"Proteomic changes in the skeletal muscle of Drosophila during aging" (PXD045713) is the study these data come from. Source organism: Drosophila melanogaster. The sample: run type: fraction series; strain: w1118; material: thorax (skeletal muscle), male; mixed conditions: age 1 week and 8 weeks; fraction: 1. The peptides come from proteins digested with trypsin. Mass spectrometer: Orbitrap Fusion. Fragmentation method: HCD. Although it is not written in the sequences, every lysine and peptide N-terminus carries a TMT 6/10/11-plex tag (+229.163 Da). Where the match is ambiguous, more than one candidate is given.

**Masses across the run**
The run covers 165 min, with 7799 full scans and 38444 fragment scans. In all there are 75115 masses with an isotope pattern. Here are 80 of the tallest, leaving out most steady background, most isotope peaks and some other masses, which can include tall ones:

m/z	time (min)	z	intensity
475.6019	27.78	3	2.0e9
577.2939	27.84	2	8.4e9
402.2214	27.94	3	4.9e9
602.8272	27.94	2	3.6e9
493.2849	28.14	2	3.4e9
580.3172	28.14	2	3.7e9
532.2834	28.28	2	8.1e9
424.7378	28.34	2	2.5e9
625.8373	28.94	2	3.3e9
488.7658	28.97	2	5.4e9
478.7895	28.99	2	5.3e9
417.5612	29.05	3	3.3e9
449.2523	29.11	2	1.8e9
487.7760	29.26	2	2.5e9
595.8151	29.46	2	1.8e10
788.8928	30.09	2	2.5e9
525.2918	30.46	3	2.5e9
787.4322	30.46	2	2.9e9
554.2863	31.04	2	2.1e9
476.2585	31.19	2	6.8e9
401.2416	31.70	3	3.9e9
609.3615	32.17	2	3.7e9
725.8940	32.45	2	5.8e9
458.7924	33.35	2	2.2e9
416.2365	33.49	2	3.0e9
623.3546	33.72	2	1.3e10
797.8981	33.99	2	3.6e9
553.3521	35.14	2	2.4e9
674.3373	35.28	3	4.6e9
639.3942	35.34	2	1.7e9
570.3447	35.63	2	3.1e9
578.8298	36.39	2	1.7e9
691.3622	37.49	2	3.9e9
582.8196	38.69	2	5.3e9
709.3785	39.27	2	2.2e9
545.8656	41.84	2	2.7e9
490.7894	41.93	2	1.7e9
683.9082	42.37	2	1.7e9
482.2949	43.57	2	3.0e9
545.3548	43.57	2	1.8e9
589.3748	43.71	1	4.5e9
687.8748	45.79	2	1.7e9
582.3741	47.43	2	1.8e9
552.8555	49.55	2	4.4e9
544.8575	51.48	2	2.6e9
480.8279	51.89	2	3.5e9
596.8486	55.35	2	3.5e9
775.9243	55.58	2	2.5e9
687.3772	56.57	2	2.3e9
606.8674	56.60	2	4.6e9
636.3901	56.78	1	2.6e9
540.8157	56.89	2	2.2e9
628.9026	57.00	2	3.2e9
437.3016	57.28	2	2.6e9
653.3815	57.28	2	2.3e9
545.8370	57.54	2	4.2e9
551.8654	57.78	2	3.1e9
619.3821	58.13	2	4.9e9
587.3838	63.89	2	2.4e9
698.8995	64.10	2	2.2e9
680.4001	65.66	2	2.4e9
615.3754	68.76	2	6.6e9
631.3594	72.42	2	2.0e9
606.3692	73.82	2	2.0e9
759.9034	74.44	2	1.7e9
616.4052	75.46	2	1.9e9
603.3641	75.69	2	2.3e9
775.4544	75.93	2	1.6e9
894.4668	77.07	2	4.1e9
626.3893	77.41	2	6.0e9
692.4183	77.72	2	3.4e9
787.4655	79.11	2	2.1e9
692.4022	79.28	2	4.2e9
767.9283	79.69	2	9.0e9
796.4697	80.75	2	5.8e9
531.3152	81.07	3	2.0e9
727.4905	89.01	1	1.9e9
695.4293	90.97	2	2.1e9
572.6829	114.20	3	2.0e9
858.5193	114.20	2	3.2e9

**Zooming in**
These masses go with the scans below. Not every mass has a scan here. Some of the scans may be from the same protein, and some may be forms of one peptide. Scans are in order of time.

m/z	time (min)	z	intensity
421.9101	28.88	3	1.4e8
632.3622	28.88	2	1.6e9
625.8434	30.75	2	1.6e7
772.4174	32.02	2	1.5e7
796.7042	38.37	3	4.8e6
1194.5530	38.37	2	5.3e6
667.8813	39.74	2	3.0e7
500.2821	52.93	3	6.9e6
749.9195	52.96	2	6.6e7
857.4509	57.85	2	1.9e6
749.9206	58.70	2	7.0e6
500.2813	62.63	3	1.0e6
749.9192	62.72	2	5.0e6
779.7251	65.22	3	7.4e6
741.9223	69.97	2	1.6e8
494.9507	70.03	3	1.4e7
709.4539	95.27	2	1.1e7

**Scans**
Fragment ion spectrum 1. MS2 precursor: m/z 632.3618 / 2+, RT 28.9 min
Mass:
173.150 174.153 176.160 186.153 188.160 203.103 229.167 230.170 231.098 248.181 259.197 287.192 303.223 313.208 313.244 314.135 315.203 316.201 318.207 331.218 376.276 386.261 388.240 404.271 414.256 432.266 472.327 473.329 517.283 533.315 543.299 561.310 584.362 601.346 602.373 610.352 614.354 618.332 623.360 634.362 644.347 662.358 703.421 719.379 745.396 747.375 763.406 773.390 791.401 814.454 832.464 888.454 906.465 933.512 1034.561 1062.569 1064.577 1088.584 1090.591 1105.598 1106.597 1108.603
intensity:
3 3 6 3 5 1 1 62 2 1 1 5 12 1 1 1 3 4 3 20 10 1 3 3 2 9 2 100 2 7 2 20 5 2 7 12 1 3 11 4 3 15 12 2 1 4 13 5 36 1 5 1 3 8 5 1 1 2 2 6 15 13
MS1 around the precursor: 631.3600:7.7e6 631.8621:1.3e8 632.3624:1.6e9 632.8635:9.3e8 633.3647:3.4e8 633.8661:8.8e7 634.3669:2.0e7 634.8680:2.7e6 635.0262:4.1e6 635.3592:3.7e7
Fragment matches: 203.103 int TE-CO, 230.170 tag ion, 231.098 int TE, 303.223 a1+, 331.218 b1+, 376.276 y1+, 404.271 a2+, 414.256 b2-H2O+, 432.266 b2+, 473.329 y2+, 533.315 a3+, 543.299 b3-H2O+, 561.310 b3+, 584.362 y3-H2O+, 602.373 y3+, 623.360 prec-H2O++, 634.362 a4+, 644.347 b4-H2O+, 662.358 b4+, 703.421 y4+, 763.406 a5+, 773.390 b5-H2O+, 791.401 b5+, 814.454 y5-H2O+, 832.464 y5+, 888.454 b6+, 933.512 y6+
Candidate sequences:
- TTETEPK, 99%

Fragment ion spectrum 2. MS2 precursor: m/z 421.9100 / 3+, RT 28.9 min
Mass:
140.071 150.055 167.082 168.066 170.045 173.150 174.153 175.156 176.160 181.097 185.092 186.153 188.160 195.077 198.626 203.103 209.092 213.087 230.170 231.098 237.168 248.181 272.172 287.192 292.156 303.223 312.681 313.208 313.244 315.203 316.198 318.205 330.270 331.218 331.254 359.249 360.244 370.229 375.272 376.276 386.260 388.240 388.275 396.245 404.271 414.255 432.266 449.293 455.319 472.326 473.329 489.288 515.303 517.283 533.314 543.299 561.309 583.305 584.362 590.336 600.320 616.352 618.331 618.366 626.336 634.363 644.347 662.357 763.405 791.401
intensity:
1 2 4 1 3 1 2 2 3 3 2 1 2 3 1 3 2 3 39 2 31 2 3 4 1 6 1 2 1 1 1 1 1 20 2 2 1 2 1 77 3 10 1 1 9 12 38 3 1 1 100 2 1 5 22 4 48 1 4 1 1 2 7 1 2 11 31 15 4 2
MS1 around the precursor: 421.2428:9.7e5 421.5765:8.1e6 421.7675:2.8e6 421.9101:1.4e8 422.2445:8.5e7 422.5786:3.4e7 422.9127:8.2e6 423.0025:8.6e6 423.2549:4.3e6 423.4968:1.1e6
The same neutral mass as scan 1, at another charge and at about the same time. Shared peaks include scan 1's b1+, b2+, b3+, b4+, b5+, y1+ and y2+.
Fragment matches: 203.103 int TE-CO, 213.087 int TE-H2O, 230.170 tag ion, 231.098 int TE, 237.168 y2++, 303.223 a1+, 331.218 b1+, 359.249 y1-NH3+, 376.276 y1+, 404.271 a2+, 414.255 b2-H2O+, 432.266 b2+, 455.319 y2-H2O+, 473.329 y2+, 533.314 a3+, 543.299 b3-H2O+, 561.309 b3+, 584.362 y3-H2O+, 634.363 a4+, 644.347 b4-H2O+, 662.357 b4+, 763.405 a5+, 791.401 b5+
Candidate sequences:
- TTETEPK, 99%

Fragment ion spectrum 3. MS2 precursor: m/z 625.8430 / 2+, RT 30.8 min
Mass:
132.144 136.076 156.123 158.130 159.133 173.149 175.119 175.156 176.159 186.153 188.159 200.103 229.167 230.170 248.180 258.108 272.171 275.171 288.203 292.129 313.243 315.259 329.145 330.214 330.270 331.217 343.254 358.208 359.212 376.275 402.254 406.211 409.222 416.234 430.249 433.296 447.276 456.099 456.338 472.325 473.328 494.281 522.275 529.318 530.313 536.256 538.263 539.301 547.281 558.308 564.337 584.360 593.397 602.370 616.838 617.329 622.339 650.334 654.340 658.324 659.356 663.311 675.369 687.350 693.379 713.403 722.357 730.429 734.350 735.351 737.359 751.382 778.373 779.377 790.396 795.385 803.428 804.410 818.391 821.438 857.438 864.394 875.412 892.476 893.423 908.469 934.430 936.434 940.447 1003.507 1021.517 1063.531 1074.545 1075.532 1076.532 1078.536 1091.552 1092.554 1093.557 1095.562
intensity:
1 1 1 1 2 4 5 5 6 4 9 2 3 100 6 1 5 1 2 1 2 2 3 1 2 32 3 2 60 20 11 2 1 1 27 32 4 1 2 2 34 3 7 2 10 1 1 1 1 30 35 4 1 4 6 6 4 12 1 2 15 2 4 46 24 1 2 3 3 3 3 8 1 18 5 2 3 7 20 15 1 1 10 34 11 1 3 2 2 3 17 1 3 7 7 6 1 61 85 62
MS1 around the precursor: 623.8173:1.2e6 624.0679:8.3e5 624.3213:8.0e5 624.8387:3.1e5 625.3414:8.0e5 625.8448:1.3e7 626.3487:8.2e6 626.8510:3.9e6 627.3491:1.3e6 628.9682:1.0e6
Fragment matches: 200.103 int AQ, 230.170 tag ion, 258.108 int QE, 329.145 int AQE, 331.217 a1+, 359.212 b1+, 376.275 y1+, 402.254 a2+, 430.249 b2+, 433.296 y2+, 530.313 a3+, 558.308 b3+, 564.337 y3+, 616.838 prec-H2O++, 617.329 prec-NH3++, 659.356 a4+, 675.369 y4-H2O+, 687.350 b4+, 693.379 y4+, 790.396 a5+, 803.428 y5-H2O+, 804.410 y5-NH3+, 818.391 b5+, 821.438 y5+, 875.412 b6+, 892.476 y6+
Candidate sequences:
- EAQEMGK, 99%

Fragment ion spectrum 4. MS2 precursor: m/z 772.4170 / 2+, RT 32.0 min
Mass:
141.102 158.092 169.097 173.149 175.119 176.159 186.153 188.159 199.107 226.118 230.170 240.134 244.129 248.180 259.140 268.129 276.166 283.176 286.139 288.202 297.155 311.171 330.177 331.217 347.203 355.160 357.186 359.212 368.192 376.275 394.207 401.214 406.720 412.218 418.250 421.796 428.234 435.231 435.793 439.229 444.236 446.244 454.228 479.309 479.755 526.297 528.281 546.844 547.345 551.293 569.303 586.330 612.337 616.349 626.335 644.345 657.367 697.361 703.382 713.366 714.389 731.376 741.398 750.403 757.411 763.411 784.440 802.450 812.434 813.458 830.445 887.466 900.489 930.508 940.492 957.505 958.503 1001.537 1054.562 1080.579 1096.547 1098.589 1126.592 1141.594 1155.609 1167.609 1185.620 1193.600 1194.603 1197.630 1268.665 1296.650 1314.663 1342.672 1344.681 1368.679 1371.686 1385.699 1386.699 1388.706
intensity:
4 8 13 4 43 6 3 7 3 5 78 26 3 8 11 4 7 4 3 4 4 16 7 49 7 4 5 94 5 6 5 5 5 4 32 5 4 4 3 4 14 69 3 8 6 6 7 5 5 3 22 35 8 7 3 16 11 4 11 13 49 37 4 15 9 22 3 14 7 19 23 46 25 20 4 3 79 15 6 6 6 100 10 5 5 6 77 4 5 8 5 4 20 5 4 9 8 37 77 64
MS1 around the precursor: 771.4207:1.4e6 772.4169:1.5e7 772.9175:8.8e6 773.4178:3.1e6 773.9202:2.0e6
Fragment matches: 141.102 int AP-CO, 158.092 y1-NH3+, 169.097 int AP, 175.119 y1+, 199.107 int PT, 226.118 int GAP, 230.170 tag ion, 240.134 int APA, 244.129 int SVG, 259.140 y2-NH3+, 268.129 int SPT-H2O, 276.166 y2+, 286.139 int SPT, 297.155 int GAPA, 311.171 int APAA, 330.177 y3-NH3+, 331.217 a1+, 347.203 y3+, 359.212 b1+, 401.214 y4-NH3+, 412.218 int PAAAT, 418.250 a2+, 428.234 b2-H2O+, 446.244 b2+, 569.303 y6-NH3+, 586.330 y6+, 616.349 a4+, 626.335 b4-H2O+, 644.345 b4+, 657.367 y7+, 697.361 y8-NH3+, 703.382 a5+, 713.366 b5-H2O+, 714.389 y8+, 731.376 b5+, 763.411 prec-H2O++, 802.450 a6+, 812.434 b6-H2O+, 813.458 y9+, 830.445 b6+, 887.466 b7+, 900.489 y10+, 930.508 a8+, 940.492 b8-H2O+, 958.503 b8+, 1001.537 y11+, 1080.579 y12-H2O+, 1098.589 y12+, 1126.592 b10+, 1167.609 y13-H2O+, 1185.620 y13+, 1197.630 b11+, 1268.665 b12+
Candidate sequences:
- ESPTSVGAPAAATR, 99%

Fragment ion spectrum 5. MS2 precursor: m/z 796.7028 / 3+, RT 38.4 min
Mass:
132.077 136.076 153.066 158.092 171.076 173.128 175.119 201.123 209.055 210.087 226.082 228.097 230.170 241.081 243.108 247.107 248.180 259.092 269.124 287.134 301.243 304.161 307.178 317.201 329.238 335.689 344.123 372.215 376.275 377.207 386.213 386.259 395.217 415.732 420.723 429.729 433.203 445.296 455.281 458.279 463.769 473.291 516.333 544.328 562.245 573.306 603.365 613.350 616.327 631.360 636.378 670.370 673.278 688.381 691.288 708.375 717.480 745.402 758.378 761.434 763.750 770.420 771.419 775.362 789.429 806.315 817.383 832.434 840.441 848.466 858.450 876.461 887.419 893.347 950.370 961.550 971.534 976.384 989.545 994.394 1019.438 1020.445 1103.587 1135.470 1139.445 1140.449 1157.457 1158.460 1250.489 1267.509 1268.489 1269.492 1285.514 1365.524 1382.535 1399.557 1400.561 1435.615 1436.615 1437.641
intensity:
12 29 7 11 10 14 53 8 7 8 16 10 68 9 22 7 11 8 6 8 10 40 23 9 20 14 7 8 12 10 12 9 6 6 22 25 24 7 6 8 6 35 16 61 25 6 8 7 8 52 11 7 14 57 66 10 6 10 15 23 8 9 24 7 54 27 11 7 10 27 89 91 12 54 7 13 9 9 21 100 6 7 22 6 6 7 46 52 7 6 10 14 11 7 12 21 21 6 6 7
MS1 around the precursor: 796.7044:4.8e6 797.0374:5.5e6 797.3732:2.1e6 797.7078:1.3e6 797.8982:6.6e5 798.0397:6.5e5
Fragment matches: 136.076 immonium Y, 158.092 y1-NH3+, 173.128 int SI-CO, 175.119 y1+, 201.123 int SI, 230.170 tag ion, 241.081 int EE-H2O, 243.108 int NQ, 259.092 int EE, 287.134 y2-NH3+, 301.243 a1+, 304.161 y2+, 329.238 b1+, 386.259 b2+, 433.203 y3+, 445.296 a3+, 455.281 b3-H2O+, 473.291 b3+, 516.333 a4+, 544.328 b4+, 562.245 y4+, 603.365 a5+, 613.350 b5-H2O+, 631.360 b5+, 670.370 b6-H2O+, 673.278 y5-H2O+, 688.381 b6+, 691.288 y5+, 761.434 a7+, 771.419 b7-H2O+, 789.429 b7+, 806.315 y6+, 848.466 a8+, 858.450 b8-H2O+, 876.461 b8+, 893.347 y7+, 961.550 a9+, 971.534 b9-H2O+, 976.384 y8-H2O+, 989.545 b9+, 994.394 y8+, 1103.587 b10+, 1139.445 y9-H2O+, 1140.449 y9-H2O+ M+1, 1157.457 y9+, 1158.460 y9+ M+1, 1267.509 y10-H2O+, 1268.489 y10-NH3+, 1269.492 y10-NH3+ M+1, 1285.514 y10+, 1382.535 y11-NH3+, 1399.557 y11+, 1400.561 y11+ M+1
Candidate sequences:
- VGSASGTSINQYTSDEEEER, 99%
Likely interfering peptide: LDDSDSTYGAYR [z=2] - 458.279 b2+, 573.306 b3+, 775.362 b5+, 817.383 y7+, 1019.438 y9+

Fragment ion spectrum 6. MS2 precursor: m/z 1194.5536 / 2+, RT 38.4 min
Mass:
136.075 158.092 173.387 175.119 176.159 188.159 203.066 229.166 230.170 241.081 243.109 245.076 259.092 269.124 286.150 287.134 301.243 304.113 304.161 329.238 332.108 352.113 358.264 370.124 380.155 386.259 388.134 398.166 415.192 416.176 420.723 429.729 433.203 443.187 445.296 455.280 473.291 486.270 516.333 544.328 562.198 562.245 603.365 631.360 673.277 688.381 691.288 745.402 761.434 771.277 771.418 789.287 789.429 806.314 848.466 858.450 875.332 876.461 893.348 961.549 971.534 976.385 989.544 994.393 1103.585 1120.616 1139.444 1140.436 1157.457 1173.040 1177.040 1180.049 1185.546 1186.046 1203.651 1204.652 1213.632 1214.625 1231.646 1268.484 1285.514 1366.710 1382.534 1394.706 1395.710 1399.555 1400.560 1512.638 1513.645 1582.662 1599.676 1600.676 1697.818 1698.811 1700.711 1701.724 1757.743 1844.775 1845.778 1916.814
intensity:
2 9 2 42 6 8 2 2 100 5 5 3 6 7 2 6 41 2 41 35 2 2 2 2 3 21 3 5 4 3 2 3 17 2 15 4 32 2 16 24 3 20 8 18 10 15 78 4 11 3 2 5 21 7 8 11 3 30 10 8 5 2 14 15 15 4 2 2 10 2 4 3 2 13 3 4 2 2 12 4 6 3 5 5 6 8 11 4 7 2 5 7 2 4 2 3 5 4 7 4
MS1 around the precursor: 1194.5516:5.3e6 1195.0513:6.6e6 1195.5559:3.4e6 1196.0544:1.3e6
Same neutral mass as scan 5, at another charge and at about the same time. The peaks in common include that scan's y4+, y5+, y6+, y7+, y8+, y9+, y10+ and y11+.
Fragment matches: 136.075 immonium Y, 158.092 y1-NH3+, 175.119 y1+, 203.066 int SD, 230.170 tag ion, 241.081 int EE-H2O, 243.109 int NQ, 245.076 int DE, 259.092 int EE, 286.150 y2-H2O+, 287.134 y2-NH3+, 301.243 a1+, 304.113 int TSD, 304.161 y2+, 329.238 b1+, 332.108 int SDE, 358.264 a2+, 370.124 int EEE-H2O, 386.259 b2+, 388.134 int EEE, 415.192 y3-H2O+, 416.176 y3-NH3+, 433.203 y3+, 445.296 a3+, 455.280 b3-H2O+, 473.291 b3+, 516.333 a4+, 544.328 b4+, 562.245 y4+, 603.365 a5+, 631.360 b5+, 673.277 y5-H2O+, 688.381 b6+, 691.288 y5+, 761.434 a7+, 771.418 b7-H2O+, 789.287 y6-NH3+, 789.429 b7+, 806.314 y6+, 848.466 a8+, 858.450 b8-H2O+, 875.332 y7-H2O+, 876.461 b8+, 893.348 y7+, 961.549 a9+, 971.534 b9-H2O+, 976.385 y8-H2O+, 989.544 b9+, 994.393 y8+, 1103.585 b10+, 1139.444 y9-H2O+, 1140.436 y9-NH3+, 1157.457 y9+, 1185.546 prec-H2O++, 1186.046 prec-NH3++, 1203.651 a11+, 1213.632 b11-H2O+, 1214.625 b11-NH3+, 1231.646 b11+, 1268.484 y10-NH3+, 1285.514 y10+, 1366.710 a12+, 1382.534 y11-NH3+, 1394.706 b12+, 1395.710 b12+ M+1, 1399.555 y11+, 1400.560 y11+ M+1, 1512.638 y12+, 1513.645 y12+ M+1, 1599.676 y13+, 1600.676 y13+ M+1, 1697.818 b15+, 1698.811 b15+ M+1, 1700.711 y14+, 1701.724 y14+ M+1, 1757.743 y15+, 1844.775 y16+, 1845.778 y16+ M+1
Candidate sequences:
- VGSASGTSINQYTSDEEEER, 99%

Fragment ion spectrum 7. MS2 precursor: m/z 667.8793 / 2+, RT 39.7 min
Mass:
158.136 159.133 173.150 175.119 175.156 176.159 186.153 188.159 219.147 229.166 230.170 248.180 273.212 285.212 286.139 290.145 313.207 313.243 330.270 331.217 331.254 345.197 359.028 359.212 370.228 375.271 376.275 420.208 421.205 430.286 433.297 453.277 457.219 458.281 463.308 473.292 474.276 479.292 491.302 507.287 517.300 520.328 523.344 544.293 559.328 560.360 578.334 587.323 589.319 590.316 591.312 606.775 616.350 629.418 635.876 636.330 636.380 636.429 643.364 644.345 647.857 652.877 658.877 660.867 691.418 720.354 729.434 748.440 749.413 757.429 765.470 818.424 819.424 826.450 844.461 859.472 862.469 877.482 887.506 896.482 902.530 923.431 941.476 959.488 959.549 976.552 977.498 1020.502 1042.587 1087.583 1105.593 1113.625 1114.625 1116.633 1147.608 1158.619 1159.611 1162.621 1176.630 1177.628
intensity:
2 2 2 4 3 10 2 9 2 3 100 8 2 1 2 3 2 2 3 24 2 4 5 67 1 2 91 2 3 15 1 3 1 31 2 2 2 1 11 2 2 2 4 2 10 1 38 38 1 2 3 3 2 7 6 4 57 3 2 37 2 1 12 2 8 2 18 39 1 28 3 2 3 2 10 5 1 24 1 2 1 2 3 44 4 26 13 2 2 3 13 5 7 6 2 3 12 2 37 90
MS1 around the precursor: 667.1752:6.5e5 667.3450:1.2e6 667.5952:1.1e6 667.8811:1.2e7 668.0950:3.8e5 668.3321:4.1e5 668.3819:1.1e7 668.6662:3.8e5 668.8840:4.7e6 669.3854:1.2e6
Fragment matches: 230.170 tag ion, 286.139 int VEG, 331.217 a1+, 359.212 b1+, 376.275 y1+, 430.286 a2+, 458.281 b2+, 473.292 y2-H2O+, 474.276 y2-NH3+, 491.302 y2+, 559.328 a3+, 578.334 y3+, 587.323 b3+, 616.350 a4+, 644.345 b4+, 658.877 prec-H2O++, 691.418 y4+, 729.434 a5+, 748.440 y5+, 757.429 b5+, 826.450 b6-H2O+, 844.461 b6+, 859.472 y6-H2O+, 877.482 y6+, 941.476 b7-H2O+, 959.488 b7+, 976.552 y7+
Candidate sequences:
- EVEGISDK, 99%
Likely interfering peptide: M(ox)GHELFK [z=2] - 523.344 y2+, 636.429 y3+, 765.470 y4+, 902.530 y5+, 959.549 y6+

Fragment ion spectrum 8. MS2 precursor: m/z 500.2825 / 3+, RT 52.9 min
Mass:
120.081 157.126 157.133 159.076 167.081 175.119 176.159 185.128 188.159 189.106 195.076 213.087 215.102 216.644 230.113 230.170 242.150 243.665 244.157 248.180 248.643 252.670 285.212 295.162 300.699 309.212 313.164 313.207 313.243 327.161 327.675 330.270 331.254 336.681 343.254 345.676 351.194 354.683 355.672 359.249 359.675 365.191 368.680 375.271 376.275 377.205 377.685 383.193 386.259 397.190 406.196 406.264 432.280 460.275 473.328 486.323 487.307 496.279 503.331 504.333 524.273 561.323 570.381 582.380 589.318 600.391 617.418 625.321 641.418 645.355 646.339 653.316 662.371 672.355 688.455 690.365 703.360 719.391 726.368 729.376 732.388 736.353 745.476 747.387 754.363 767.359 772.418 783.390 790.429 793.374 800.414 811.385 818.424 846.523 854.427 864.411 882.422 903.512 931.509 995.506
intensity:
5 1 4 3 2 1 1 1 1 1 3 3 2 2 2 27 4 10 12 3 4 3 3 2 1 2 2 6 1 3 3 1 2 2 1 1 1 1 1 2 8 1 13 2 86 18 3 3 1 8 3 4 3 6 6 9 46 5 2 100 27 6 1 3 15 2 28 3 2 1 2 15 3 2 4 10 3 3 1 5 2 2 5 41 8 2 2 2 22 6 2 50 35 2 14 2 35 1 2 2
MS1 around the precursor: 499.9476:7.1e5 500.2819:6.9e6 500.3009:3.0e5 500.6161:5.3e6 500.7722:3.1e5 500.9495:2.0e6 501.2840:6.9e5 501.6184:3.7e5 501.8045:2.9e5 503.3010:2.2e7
Fragment matches: 120.081 immonium F, 157.133 int AL-CO, 159.076 int TG, 185.128 int AL, 230.113 int TGA, 230.170 tag ion, 242.150 int LQ, 244.157 y2-NH3++, 252.670 y2++, 300.699 y3-NH3++, 309.212 y3++, 359.249 y1-NH3+, 376.275 y1+, 377.205 b1+, 460.275 b2-CH4SO+, 486.323 y2-H2O+, 487.307 y2-NH3+, 496.279 a2+, 504.333 y2+, 524.273 b2+, 589.318 b3-CH4SO+, 600.391 y3-NH3+, 617.418 y3+, 625.321 a3+, 653.316 b3+, 688.455 y4+, 690.365 b4-CH4SO+, 726.368 a4+, 736.353 b4-H2O+, 745.476 y5+, 747.387 b5-CH4SO+, 754.363 b4+, 783.390 a5+, 793.374 b5-H2O+, 811.385 b5+, 818.424 b6-CH4SO+, 846.523 y6+, 854.427 a6+, 864.411 b6-H2O+, 882.422 b6+, 931.509 b7-CH4SO+, 995.506 b7+
Candidate sequences:
- M(ox)FETGALQK, 99%

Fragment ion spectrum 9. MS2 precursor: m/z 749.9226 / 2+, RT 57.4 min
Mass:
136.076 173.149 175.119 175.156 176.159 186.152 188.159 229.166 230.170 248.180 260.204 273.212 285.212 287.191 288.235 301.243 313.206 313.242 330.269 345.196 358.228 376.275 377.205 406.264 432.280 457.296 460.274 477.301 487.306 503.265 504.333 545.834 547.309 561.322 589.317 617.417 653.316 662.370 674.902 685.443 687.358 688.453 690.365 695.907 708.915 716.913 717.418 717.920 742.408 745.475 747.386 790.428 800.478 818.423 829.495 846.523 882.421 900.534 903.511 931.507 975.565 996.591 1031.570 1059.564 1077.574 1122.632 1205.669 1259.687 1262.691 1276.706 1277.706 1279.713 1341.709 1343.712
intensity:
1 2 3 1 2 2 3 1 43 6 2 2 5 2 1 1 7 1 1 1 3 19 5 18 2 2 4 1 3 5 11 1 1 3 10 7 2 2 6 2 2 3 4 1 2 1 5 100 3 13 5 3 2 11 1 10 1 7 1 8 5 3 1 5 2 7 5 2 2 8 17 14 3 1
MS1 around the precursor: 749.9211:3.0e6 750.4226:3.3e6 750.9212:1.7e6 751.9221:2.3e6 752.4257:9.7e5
Same neutral mass as scan 8, at another charge, but 4 min later. Shared peaks include that scan's b3+, b6+, y1+, y2+, y3+, y4+, y5+ and y6+.
Fragment matches: 230.170 tag ion, 376.275 y1+, 377.205 b1+, 460.274 b2-CH4SO+, 487.306 y2-NH3+, 504.333 y2+, 589.317 b3-CH4SO+, 617.417 y3+, 653.316 b3+, 688.453 y4+, 690.365 b4-CH4SO+, 717.920 prec-CH4SO++, 745.475 y5+, 747.386 b5-CH4SO+, 818.423 b6-CH4SO+, 829.495 y6-NH3+, 846.523 y6+, 882.421 b6+, 931.507 b7-CH4SO+, 975.565 y7+, 1059.564 b8-CH4SO+, 1122.632 y8+
Candidate sequences:
- M(ox)FETGALQK, 99%

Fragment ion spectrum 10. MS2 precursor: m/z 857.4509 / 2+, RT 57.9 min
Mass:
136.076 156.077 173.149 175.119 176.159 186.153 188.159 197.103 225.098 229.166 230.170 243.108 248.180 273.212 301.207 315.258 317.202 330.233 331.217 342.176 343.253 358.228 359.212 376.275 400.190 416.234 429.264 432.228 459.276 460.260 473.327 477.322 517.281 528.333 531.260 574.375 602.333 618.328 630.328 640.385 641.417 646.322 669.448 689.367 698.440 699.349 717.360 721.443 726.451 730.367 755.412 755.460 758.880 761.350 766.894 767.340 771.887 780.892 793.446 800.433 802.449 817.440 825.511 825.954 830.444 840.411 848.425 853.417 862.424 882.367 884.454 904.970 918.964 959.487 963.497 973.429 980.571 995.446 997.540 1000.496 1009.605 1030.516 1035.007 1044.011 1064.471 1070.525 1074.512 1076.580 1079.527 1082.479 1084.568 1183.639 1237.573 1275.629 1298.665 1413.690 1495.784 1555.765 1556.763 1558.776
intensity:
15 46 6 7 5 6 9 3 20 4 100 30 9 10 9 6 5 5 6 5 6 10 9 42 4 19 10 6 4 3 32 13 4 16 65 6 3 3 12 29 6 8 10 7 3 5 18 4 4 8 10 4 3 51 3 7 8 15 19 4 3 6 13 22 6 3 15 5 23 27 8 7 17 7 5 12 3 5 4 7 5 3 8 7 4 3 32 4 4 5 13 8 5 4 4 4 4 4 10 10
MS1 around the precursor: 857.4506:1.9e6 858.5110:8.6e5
Fragment matches: 136.076 immonium Y, 230.170 tag ion, 273.212 a1+, 301.207 b1+, 376.275 y1+, 416.234 b2+, 477.322 y2+, 531.260 b3+, 602.333 a4+, 630.328 b4+, 640.385 y3+, 689.367 a5+, 699.349 b5-H2O+, 717.360 b5+, 755.412 y4+, 802.449 a6+, 830.444 b6+, 884.454 y5+, 959.487 b7+, 997.540 y6+, 1074.512 b8+, 1084.568 y7+, 1183.639 y8+, 1237.573 b9+, 1298.665 y9+, 1413.690 y10+
Candidate sequences:
- ADDVSLEDYTK, 99%

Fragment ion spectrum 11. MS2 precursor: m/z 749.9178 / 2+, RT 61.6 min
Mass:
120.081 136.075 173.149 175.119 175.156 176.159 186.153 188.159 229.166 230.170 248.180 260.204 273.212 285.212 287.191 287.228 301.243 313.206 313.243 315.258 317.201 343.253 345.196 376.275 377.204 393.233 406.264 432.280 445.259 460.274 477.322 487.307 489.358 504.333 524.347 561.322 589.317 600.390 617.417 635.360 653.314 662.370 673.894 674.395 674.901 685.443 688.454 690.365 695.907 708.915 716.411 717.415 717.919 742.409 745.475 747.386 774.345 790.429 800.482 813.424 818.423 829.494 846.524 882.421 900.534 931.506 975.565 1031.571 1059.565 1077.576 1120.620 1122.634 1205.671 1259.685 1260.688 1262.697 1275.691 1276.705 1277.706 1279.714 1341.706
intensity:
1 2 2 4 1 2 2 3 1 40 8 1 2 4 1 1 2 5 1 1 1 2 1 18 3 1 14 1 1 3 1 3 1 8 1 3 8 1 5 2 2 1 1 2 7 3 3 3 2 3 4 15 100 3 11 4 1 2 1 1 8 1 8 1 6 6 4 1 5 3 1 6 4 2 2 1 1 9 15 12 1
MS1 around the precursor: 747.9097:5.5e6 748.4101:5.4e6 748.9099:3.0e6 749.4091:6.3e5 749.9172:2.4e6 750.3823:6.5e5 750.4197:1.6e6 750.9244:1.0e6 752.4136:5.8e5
The same neutral mass as scan 8, in a different charge state, but 9 min later. Shared peaks include that scan's b3+, b6+, y1+, y2+, y3+, y4+, y5+ and y6+.
Fragment matches: 120.081 immonium F, 230.170 tag ion, 376.275 y1+, 377.204 b1+, 460.274 b2-CH4SO+, 487.307 y2-NH3+, 504.333 y2+, 589.317 b3-CH4SO+, 600.390 y3-NH3+, 617.417 y3+, 653.314 b3+, 688.454 y4+, 690.365 b4-CH4SO+, 717.919 prec-CH4SO++, 745.475 y5+, 747.386 b5-CH4SO+, 818.423 b6-CH4SO+, 829.494 y6-NH3+, 846.524 y6+, 882.421 b6+, 931.506 b7-CH4SO+, 975.565 y7+, 1059.565 b8-CH4SO+, 1122.634 y8+
Candidate sequences:
- M(ox)FETGALQK, 99%

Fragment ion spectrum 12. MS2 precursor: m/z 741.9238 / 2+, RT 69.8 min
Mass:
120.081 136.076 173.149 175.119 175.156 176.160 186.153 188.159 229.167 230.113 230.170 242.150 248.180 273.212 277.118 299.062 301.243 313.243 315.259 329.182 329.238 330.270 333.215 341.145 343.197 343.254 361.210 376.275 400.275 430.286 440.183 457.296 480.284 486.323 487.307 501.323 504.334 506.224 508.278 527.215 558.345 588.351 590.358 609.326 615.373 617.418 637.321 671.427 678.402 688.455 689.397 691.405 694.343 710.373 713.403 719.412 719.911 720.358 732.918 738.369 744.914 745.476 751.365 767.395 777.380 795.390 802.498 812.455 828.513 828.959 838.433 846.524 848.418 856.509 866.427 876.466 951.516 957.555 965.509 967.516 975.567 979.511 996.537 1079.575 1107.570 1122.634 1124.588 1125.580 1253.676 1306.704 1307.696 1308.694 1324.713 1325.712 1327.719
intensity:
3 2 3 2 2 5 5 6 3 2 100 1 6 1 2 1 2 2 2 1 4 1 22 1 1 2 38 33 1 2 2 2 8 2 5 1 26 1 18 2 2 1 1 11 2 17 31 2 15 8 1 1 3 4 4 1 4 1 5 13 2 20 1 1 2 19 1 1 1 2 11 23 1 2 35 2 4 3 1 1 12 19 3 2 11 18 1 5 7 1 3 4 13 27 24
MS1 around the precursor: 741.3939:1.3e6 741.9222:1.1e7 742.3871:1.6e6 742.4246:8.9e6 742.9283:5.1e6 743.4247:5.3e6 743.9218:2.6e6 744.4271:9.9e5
Against scan 11, the neutral mass is about 15.99 Da lighter. Shared peaks include that scan's y1+, y2+, y3+, y4+, y5+, y6+, y7+ and y8+. Shifted by that mass: scan 11's b1+ to 361.210, b3+ to 637.321, b6+ to 866.427.
Fragment matches: 120.081 immonium F, 230.113 int TGA, 230.170 tag ion, 242.150 int LQ, 277.118 int FE, 333.215 a1+, 343.197 int TGAL, 361.210 b1+, 376.275 y1+, 480.284 a2+, 486.323 y2-H2O+, 487.307 y2-NH3+, 504.334 y2+, 508.278 b2+, 609.326 a3+, 617.418 y3+, 637.321 b3+, 671.427 y4-NH3+, 688.455 y4+, 710.373 a4+, 720.358 b4-H2O+, 732.918 prec-H2O++, 738.369 b4+, 745.476 y5+, 767.395 a5+, 777.380 b5-H2O+, 795.390 b5+, 828.513 y6-H2O+, 838.433 a6+, 846.524 y6+, 848.418 b6-H2O+, 866.427 b6+, 951.516 a7+, 957.555 y7-H2O+, 975.567 y7+, 979.511 b7+, 1079.575 a8+, 1107.570 b8+, 1122.634 y8+
Candidate sequences:
- MFETGALQK, 99%

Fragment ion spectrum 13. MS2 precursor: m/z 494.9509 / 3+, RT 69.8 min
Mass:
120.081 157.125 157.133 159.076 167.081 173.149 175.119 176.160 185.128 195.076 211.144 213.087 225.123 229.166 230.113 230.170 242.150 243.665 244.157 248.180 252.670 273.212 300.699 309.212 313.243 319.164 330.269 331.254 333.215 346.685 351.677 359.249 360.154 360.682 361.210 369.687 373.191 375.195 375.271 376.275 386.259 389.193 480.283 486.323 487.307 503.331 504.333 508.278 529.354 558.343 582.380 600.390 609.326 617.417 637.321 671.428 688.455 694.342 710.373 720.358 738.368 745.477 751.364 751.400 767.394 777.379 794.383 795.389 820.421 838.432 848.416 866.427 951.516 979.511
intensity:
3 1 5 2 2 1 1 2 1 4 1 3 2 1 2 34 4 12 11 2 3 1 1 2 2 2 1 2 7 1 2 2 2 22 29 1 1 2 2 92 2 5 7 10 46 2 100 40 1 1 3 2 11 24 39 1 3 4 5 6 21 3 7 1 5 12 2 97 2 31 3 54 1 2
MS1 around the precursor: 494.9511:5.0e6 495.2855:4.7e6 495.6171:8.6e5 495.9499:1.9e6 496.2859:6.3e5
The same neutral mass as scan 12, at another charge and at about the same time. Recurring here: scan 12's b5+, b6+, b7+, y1+, y2+, y3+, y4+ and y5+.
Fragment matches: 120.081 immonium F, 157.133 int AL-CO, 159.076 int TG, 185.128 int AL, 230.113 int TGA, 230.170 tag ion, 242.150 int LQ, 244.157 y2-NH3++, 252.670 y2++, 300.699 y3-NH3++, 309.212 y3++, 333.215 a1+, 359.249 y1-NH3+, 361.210 b1+, 376.275 y1+, 480.283 a2+, 486.323 y2-H2O+, 487.307 y2-NH3+, 504.333 y2+, 508.278 b2+, 600.390 y3-NH3+, 609.326 a3+, 617.417 y3+, 637.321 b3+, 671.428 y4-NH3+, 688.455 y4+, 710.373 a4+, 720.358 b4-H2O+, 738.368 b4+, 745.477 y5+, 767.394 a5+, 777.379 b5-H2O+, 795.389 b5+, 838.432 a6+, 848.416 b6-H2O+, 866.427 b6+, 951.516 a7+, 979.511 b7+
Candidate sequences:
- MFETGALQK, 99%

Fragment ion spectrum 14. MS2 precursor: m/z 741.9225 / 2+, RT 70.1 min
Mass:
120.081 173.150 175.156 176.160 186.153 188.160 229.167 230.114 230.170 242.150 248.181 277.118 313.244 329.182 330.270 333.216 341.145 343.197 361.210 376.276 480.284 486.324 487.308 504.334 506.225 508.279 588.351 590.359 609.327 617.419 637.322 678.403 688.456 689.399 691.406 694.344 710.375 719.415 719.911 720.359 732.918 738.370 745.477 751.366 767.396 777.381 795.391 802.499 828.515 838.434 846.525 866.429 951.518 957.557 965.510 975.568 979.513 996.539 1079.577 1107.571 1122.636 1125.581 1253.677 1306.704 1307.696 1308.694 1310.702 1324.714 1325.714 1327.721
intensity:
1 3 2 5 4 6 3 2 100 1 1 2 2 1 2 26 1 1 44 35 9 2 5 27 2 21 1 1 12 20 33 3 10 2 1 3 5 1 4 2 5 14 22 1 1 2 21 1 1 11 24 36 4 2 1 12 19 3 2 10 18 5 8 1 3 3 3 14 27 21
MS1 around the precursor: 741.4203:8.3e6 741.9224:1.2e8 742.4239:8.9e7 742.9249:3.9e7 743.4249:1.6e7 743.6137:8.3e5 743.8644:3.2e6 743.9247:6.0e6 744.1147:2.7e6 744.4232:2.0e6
Same neutral mass as scan 13, at another charge and at about the same time. The peaks in common include scan 13's b5+, b6+, b7+, y1+, y2+, y3+, y4+ and y5+.
Fragment matches: 120.081 immonium F, 230.114 int TGA, 230.170 tag ion, 242.150 int LQ, 277.118 int FE, 333.216 a1+, 343.197 int TGAL, 361.210 b1+, 376.276 y1+, 480.284 a2+, 486.324 y2-H2O+, 487.308 y2-NH3+, 504.334 y2+, 508.279 b2+, 609.327 a3+, 617.419 y3+, 637.322 b3+, 688.456 y4+, 710.375 a4+, 720.359 b4-H2O+, 732.918 prec-H2O++, 738.370 b4+, 745.477 y5+, 767.396 a5+, 777.381 b5-H2O+, 795.391 b5+, 828.515 y6-H2O+, 838.434 a6+, 846.525 y6+, 866.429 b6+, 951.518 a7+, 957.557 y7-H2O+, 975.568 y7+, 979.513 b7+, 1079.577 a8+, 1107.571 b8+, 1122.636 y8+
Candidate sequences:
- MFETGALQK, 99%

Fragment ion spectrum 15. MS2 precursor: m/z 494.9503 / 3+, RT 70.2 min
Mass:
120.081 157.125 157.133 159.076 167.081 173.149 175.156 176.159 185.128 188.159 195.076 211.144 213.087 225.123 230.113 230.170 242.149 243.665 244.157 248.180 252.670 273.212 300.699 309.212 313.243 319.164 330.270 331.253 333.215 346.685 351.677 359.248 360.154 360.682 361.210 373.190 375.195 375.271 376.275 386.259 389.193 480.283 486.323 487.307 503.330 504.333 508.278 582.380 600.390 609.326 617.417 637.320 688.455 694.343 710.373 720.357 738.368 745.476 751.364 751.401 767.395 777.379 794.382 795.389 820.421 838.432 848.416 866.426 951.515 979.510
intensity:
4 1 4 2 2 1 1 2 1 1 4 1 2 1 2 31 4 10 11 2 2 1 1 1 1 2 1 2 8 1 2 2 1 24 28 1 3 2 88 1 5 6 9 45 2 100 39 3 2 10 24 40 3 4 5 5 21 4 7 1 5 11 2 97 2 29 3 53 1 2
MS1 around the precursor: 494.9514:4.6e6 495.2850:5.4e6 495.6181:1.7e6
Same neutral mass as scan 14, at another charge and at about the same time. The peaks in common include scan 14's b5+, b6+, b7+, y1+, y2+, y3+, y4+ and y5+.
Fragment matches: 120.081 immonium F, 157.133 int AL-CO, 159.076 int TG, 185.128 int AL, 230.113 int TGA, 230.170 tag ion, 242.149 int LQ, 244.157 y2-NH3++, 252.670 y2++, 300.699 y3-NH3++, 309.212 y3++, 333.215 a1+, 359.248 y1-NH3+, 361.210 b1+, 376.275 y1+, 480.283 a2+, 486.323 y2-H2O+, 487.307 y2-NH3+, 504.333 y2+, 508.278 b2+, 600.390 y3-NH3+, 609.326 a3+, 617.417 y3+, 637.320 b3+, 688.455 y4+, 710.373 a4+, 720.357 b4-H2O+, 738.368 b4+, 745.476 y5+, 767.395 a5+, 777.379 b5-H2O+, 795.389 b5+, 838.432 a6+, 848.416 b6-H2O+, 866.426 b6+, 951.515 a7+, 979.510 b7+
Candidate sequences:
- MFETGALQK, 99%

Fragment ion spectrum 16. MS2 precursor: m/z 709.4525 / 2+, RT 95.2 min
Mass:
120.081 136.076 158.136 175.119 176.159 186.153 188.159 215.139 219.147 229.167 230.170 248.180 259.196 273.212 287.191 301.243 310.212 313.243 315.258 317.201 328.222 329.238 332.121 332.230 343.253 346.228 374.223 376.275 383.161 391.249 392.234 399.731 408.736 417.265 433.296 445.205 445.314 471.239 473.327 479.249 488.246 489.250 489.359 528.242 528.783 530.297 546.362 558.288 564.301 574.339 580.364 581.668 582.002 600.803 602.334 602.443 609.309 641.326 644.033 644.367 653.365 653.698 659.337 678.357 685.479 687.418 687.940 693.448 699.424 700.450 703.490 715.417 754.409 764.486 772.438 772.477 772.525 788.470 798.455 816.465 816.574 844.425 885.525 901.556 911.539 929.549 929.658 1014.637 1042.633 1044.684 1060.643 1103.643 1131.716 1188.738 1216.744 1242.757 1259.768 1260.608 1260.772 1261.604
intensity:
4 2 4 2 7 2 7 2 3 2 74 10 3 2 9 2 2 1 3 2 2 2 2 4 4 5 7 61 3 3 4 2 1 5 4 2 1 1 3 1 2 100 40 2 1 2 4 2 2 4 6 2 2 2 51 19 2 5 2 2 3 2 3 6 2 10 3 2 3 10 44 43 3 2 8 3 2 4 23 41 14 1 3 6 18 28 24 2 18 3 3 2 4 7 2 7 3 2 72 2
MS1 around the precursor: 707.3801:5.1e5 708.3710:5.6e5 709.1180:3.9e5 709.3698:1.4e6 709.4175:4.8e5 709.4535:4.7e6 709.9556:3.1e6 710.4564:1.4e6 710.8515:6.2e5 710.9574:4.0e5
Fragment matches: 215.139 int IT, 230.170 tag ion, 259.196 a1+, 287.191 b1+, 310.212 int LIT-H2O, 328.222 int LIT, 346.228 a2+, 374.223 b2+, 376.275 y1+, 471.239 b3-H2O+, 489.250 b3+, 489.359 y2+, 574.339 a4+, 602.334 b4+, 602.443 y3+, 685.479 y4-H2O+, 687.418 a5+, 700.450 prec-H2O++, 703.490 y4+, 715.417 b5+, 788.470 a6+, 798.455 b6-H2O+, 816.465 b6+, 816.574 y5+, 901.556 a7+, 911.539 b7-H2O+, 929.549 b7+, 929.658 y6+, 1014.637 a8+, 1042.633 b8+, 1044.684 y7+, 1131.716 y8+
Candidate sequences:
- GSDLITIIK, 99%

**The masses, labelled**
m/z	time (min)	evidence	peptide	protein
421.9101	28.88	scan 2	TTETEPK	eEF1alpha2
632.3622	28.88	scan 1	TTETEPK	eEF1alpha2
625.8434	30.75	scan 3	EAQEMGK	eEF1alpha2 (or a close relative)
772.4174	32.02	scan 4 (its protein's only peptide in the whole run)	ESPTSVGAPAAATR	tho2 (rests on one peptide)
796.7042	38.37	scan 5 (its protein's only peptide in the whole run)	VGSASGTSINQYTSDEEEER	RE57120p (Q7JZ62) (rests on one peptide)
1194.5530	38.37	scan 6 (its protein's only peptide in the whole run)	VGSASGTSINQYTSDEEEER	RE57120p (Q7JZ62) (rests on one peptide)
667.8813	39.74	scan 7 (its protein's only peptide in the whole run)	EVEGISDK	Arc2 (rests on one peptide)
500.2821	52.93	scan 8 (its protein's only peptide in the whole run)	M(ox)FETGALQK	Grx1 (rests on one peptide)
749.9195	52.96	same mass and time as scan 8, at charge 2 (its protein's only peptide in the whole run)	M(ox)FETGALQK	Grx1 (rests on one peptide)
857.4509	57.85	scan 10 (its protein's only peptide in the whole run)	ADDVSLEDYTK	Ciz1 (rests on one peptide)
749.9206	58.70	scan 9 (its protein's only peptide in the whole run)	M(ox)FETGALQK	Grx1 (rests on one peptide)
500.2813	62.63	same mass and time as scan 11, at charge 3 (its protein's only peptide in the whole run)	M(ox)FETGALQK	Grx1 (rests on one peptide)
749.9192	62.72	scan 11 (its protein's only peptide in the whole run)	M(ox)FETGALQK	Grx1 (rests on one peptide)
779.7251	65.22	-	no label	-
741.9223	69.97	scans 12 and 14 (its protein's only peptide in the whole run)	MFETGALQK	Grx1 (rests on one peptide)
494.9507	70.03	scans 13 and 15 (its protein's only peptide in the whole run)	MFETGALQK	Grx1 (rests on one peptide)
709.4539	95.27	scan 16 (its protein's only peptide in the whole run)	GSDLITIIK	Ebp (rests on one peptide)

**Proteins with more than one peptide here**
- Scans 1, 2 and 3: 2 peptides of Elongation factor 1-alpha 2 (eEF1alpha2, P05303). These scans cover residues 45-51 and 386-392 of its 462 residues. 1 of the peptides could also come from a close relative.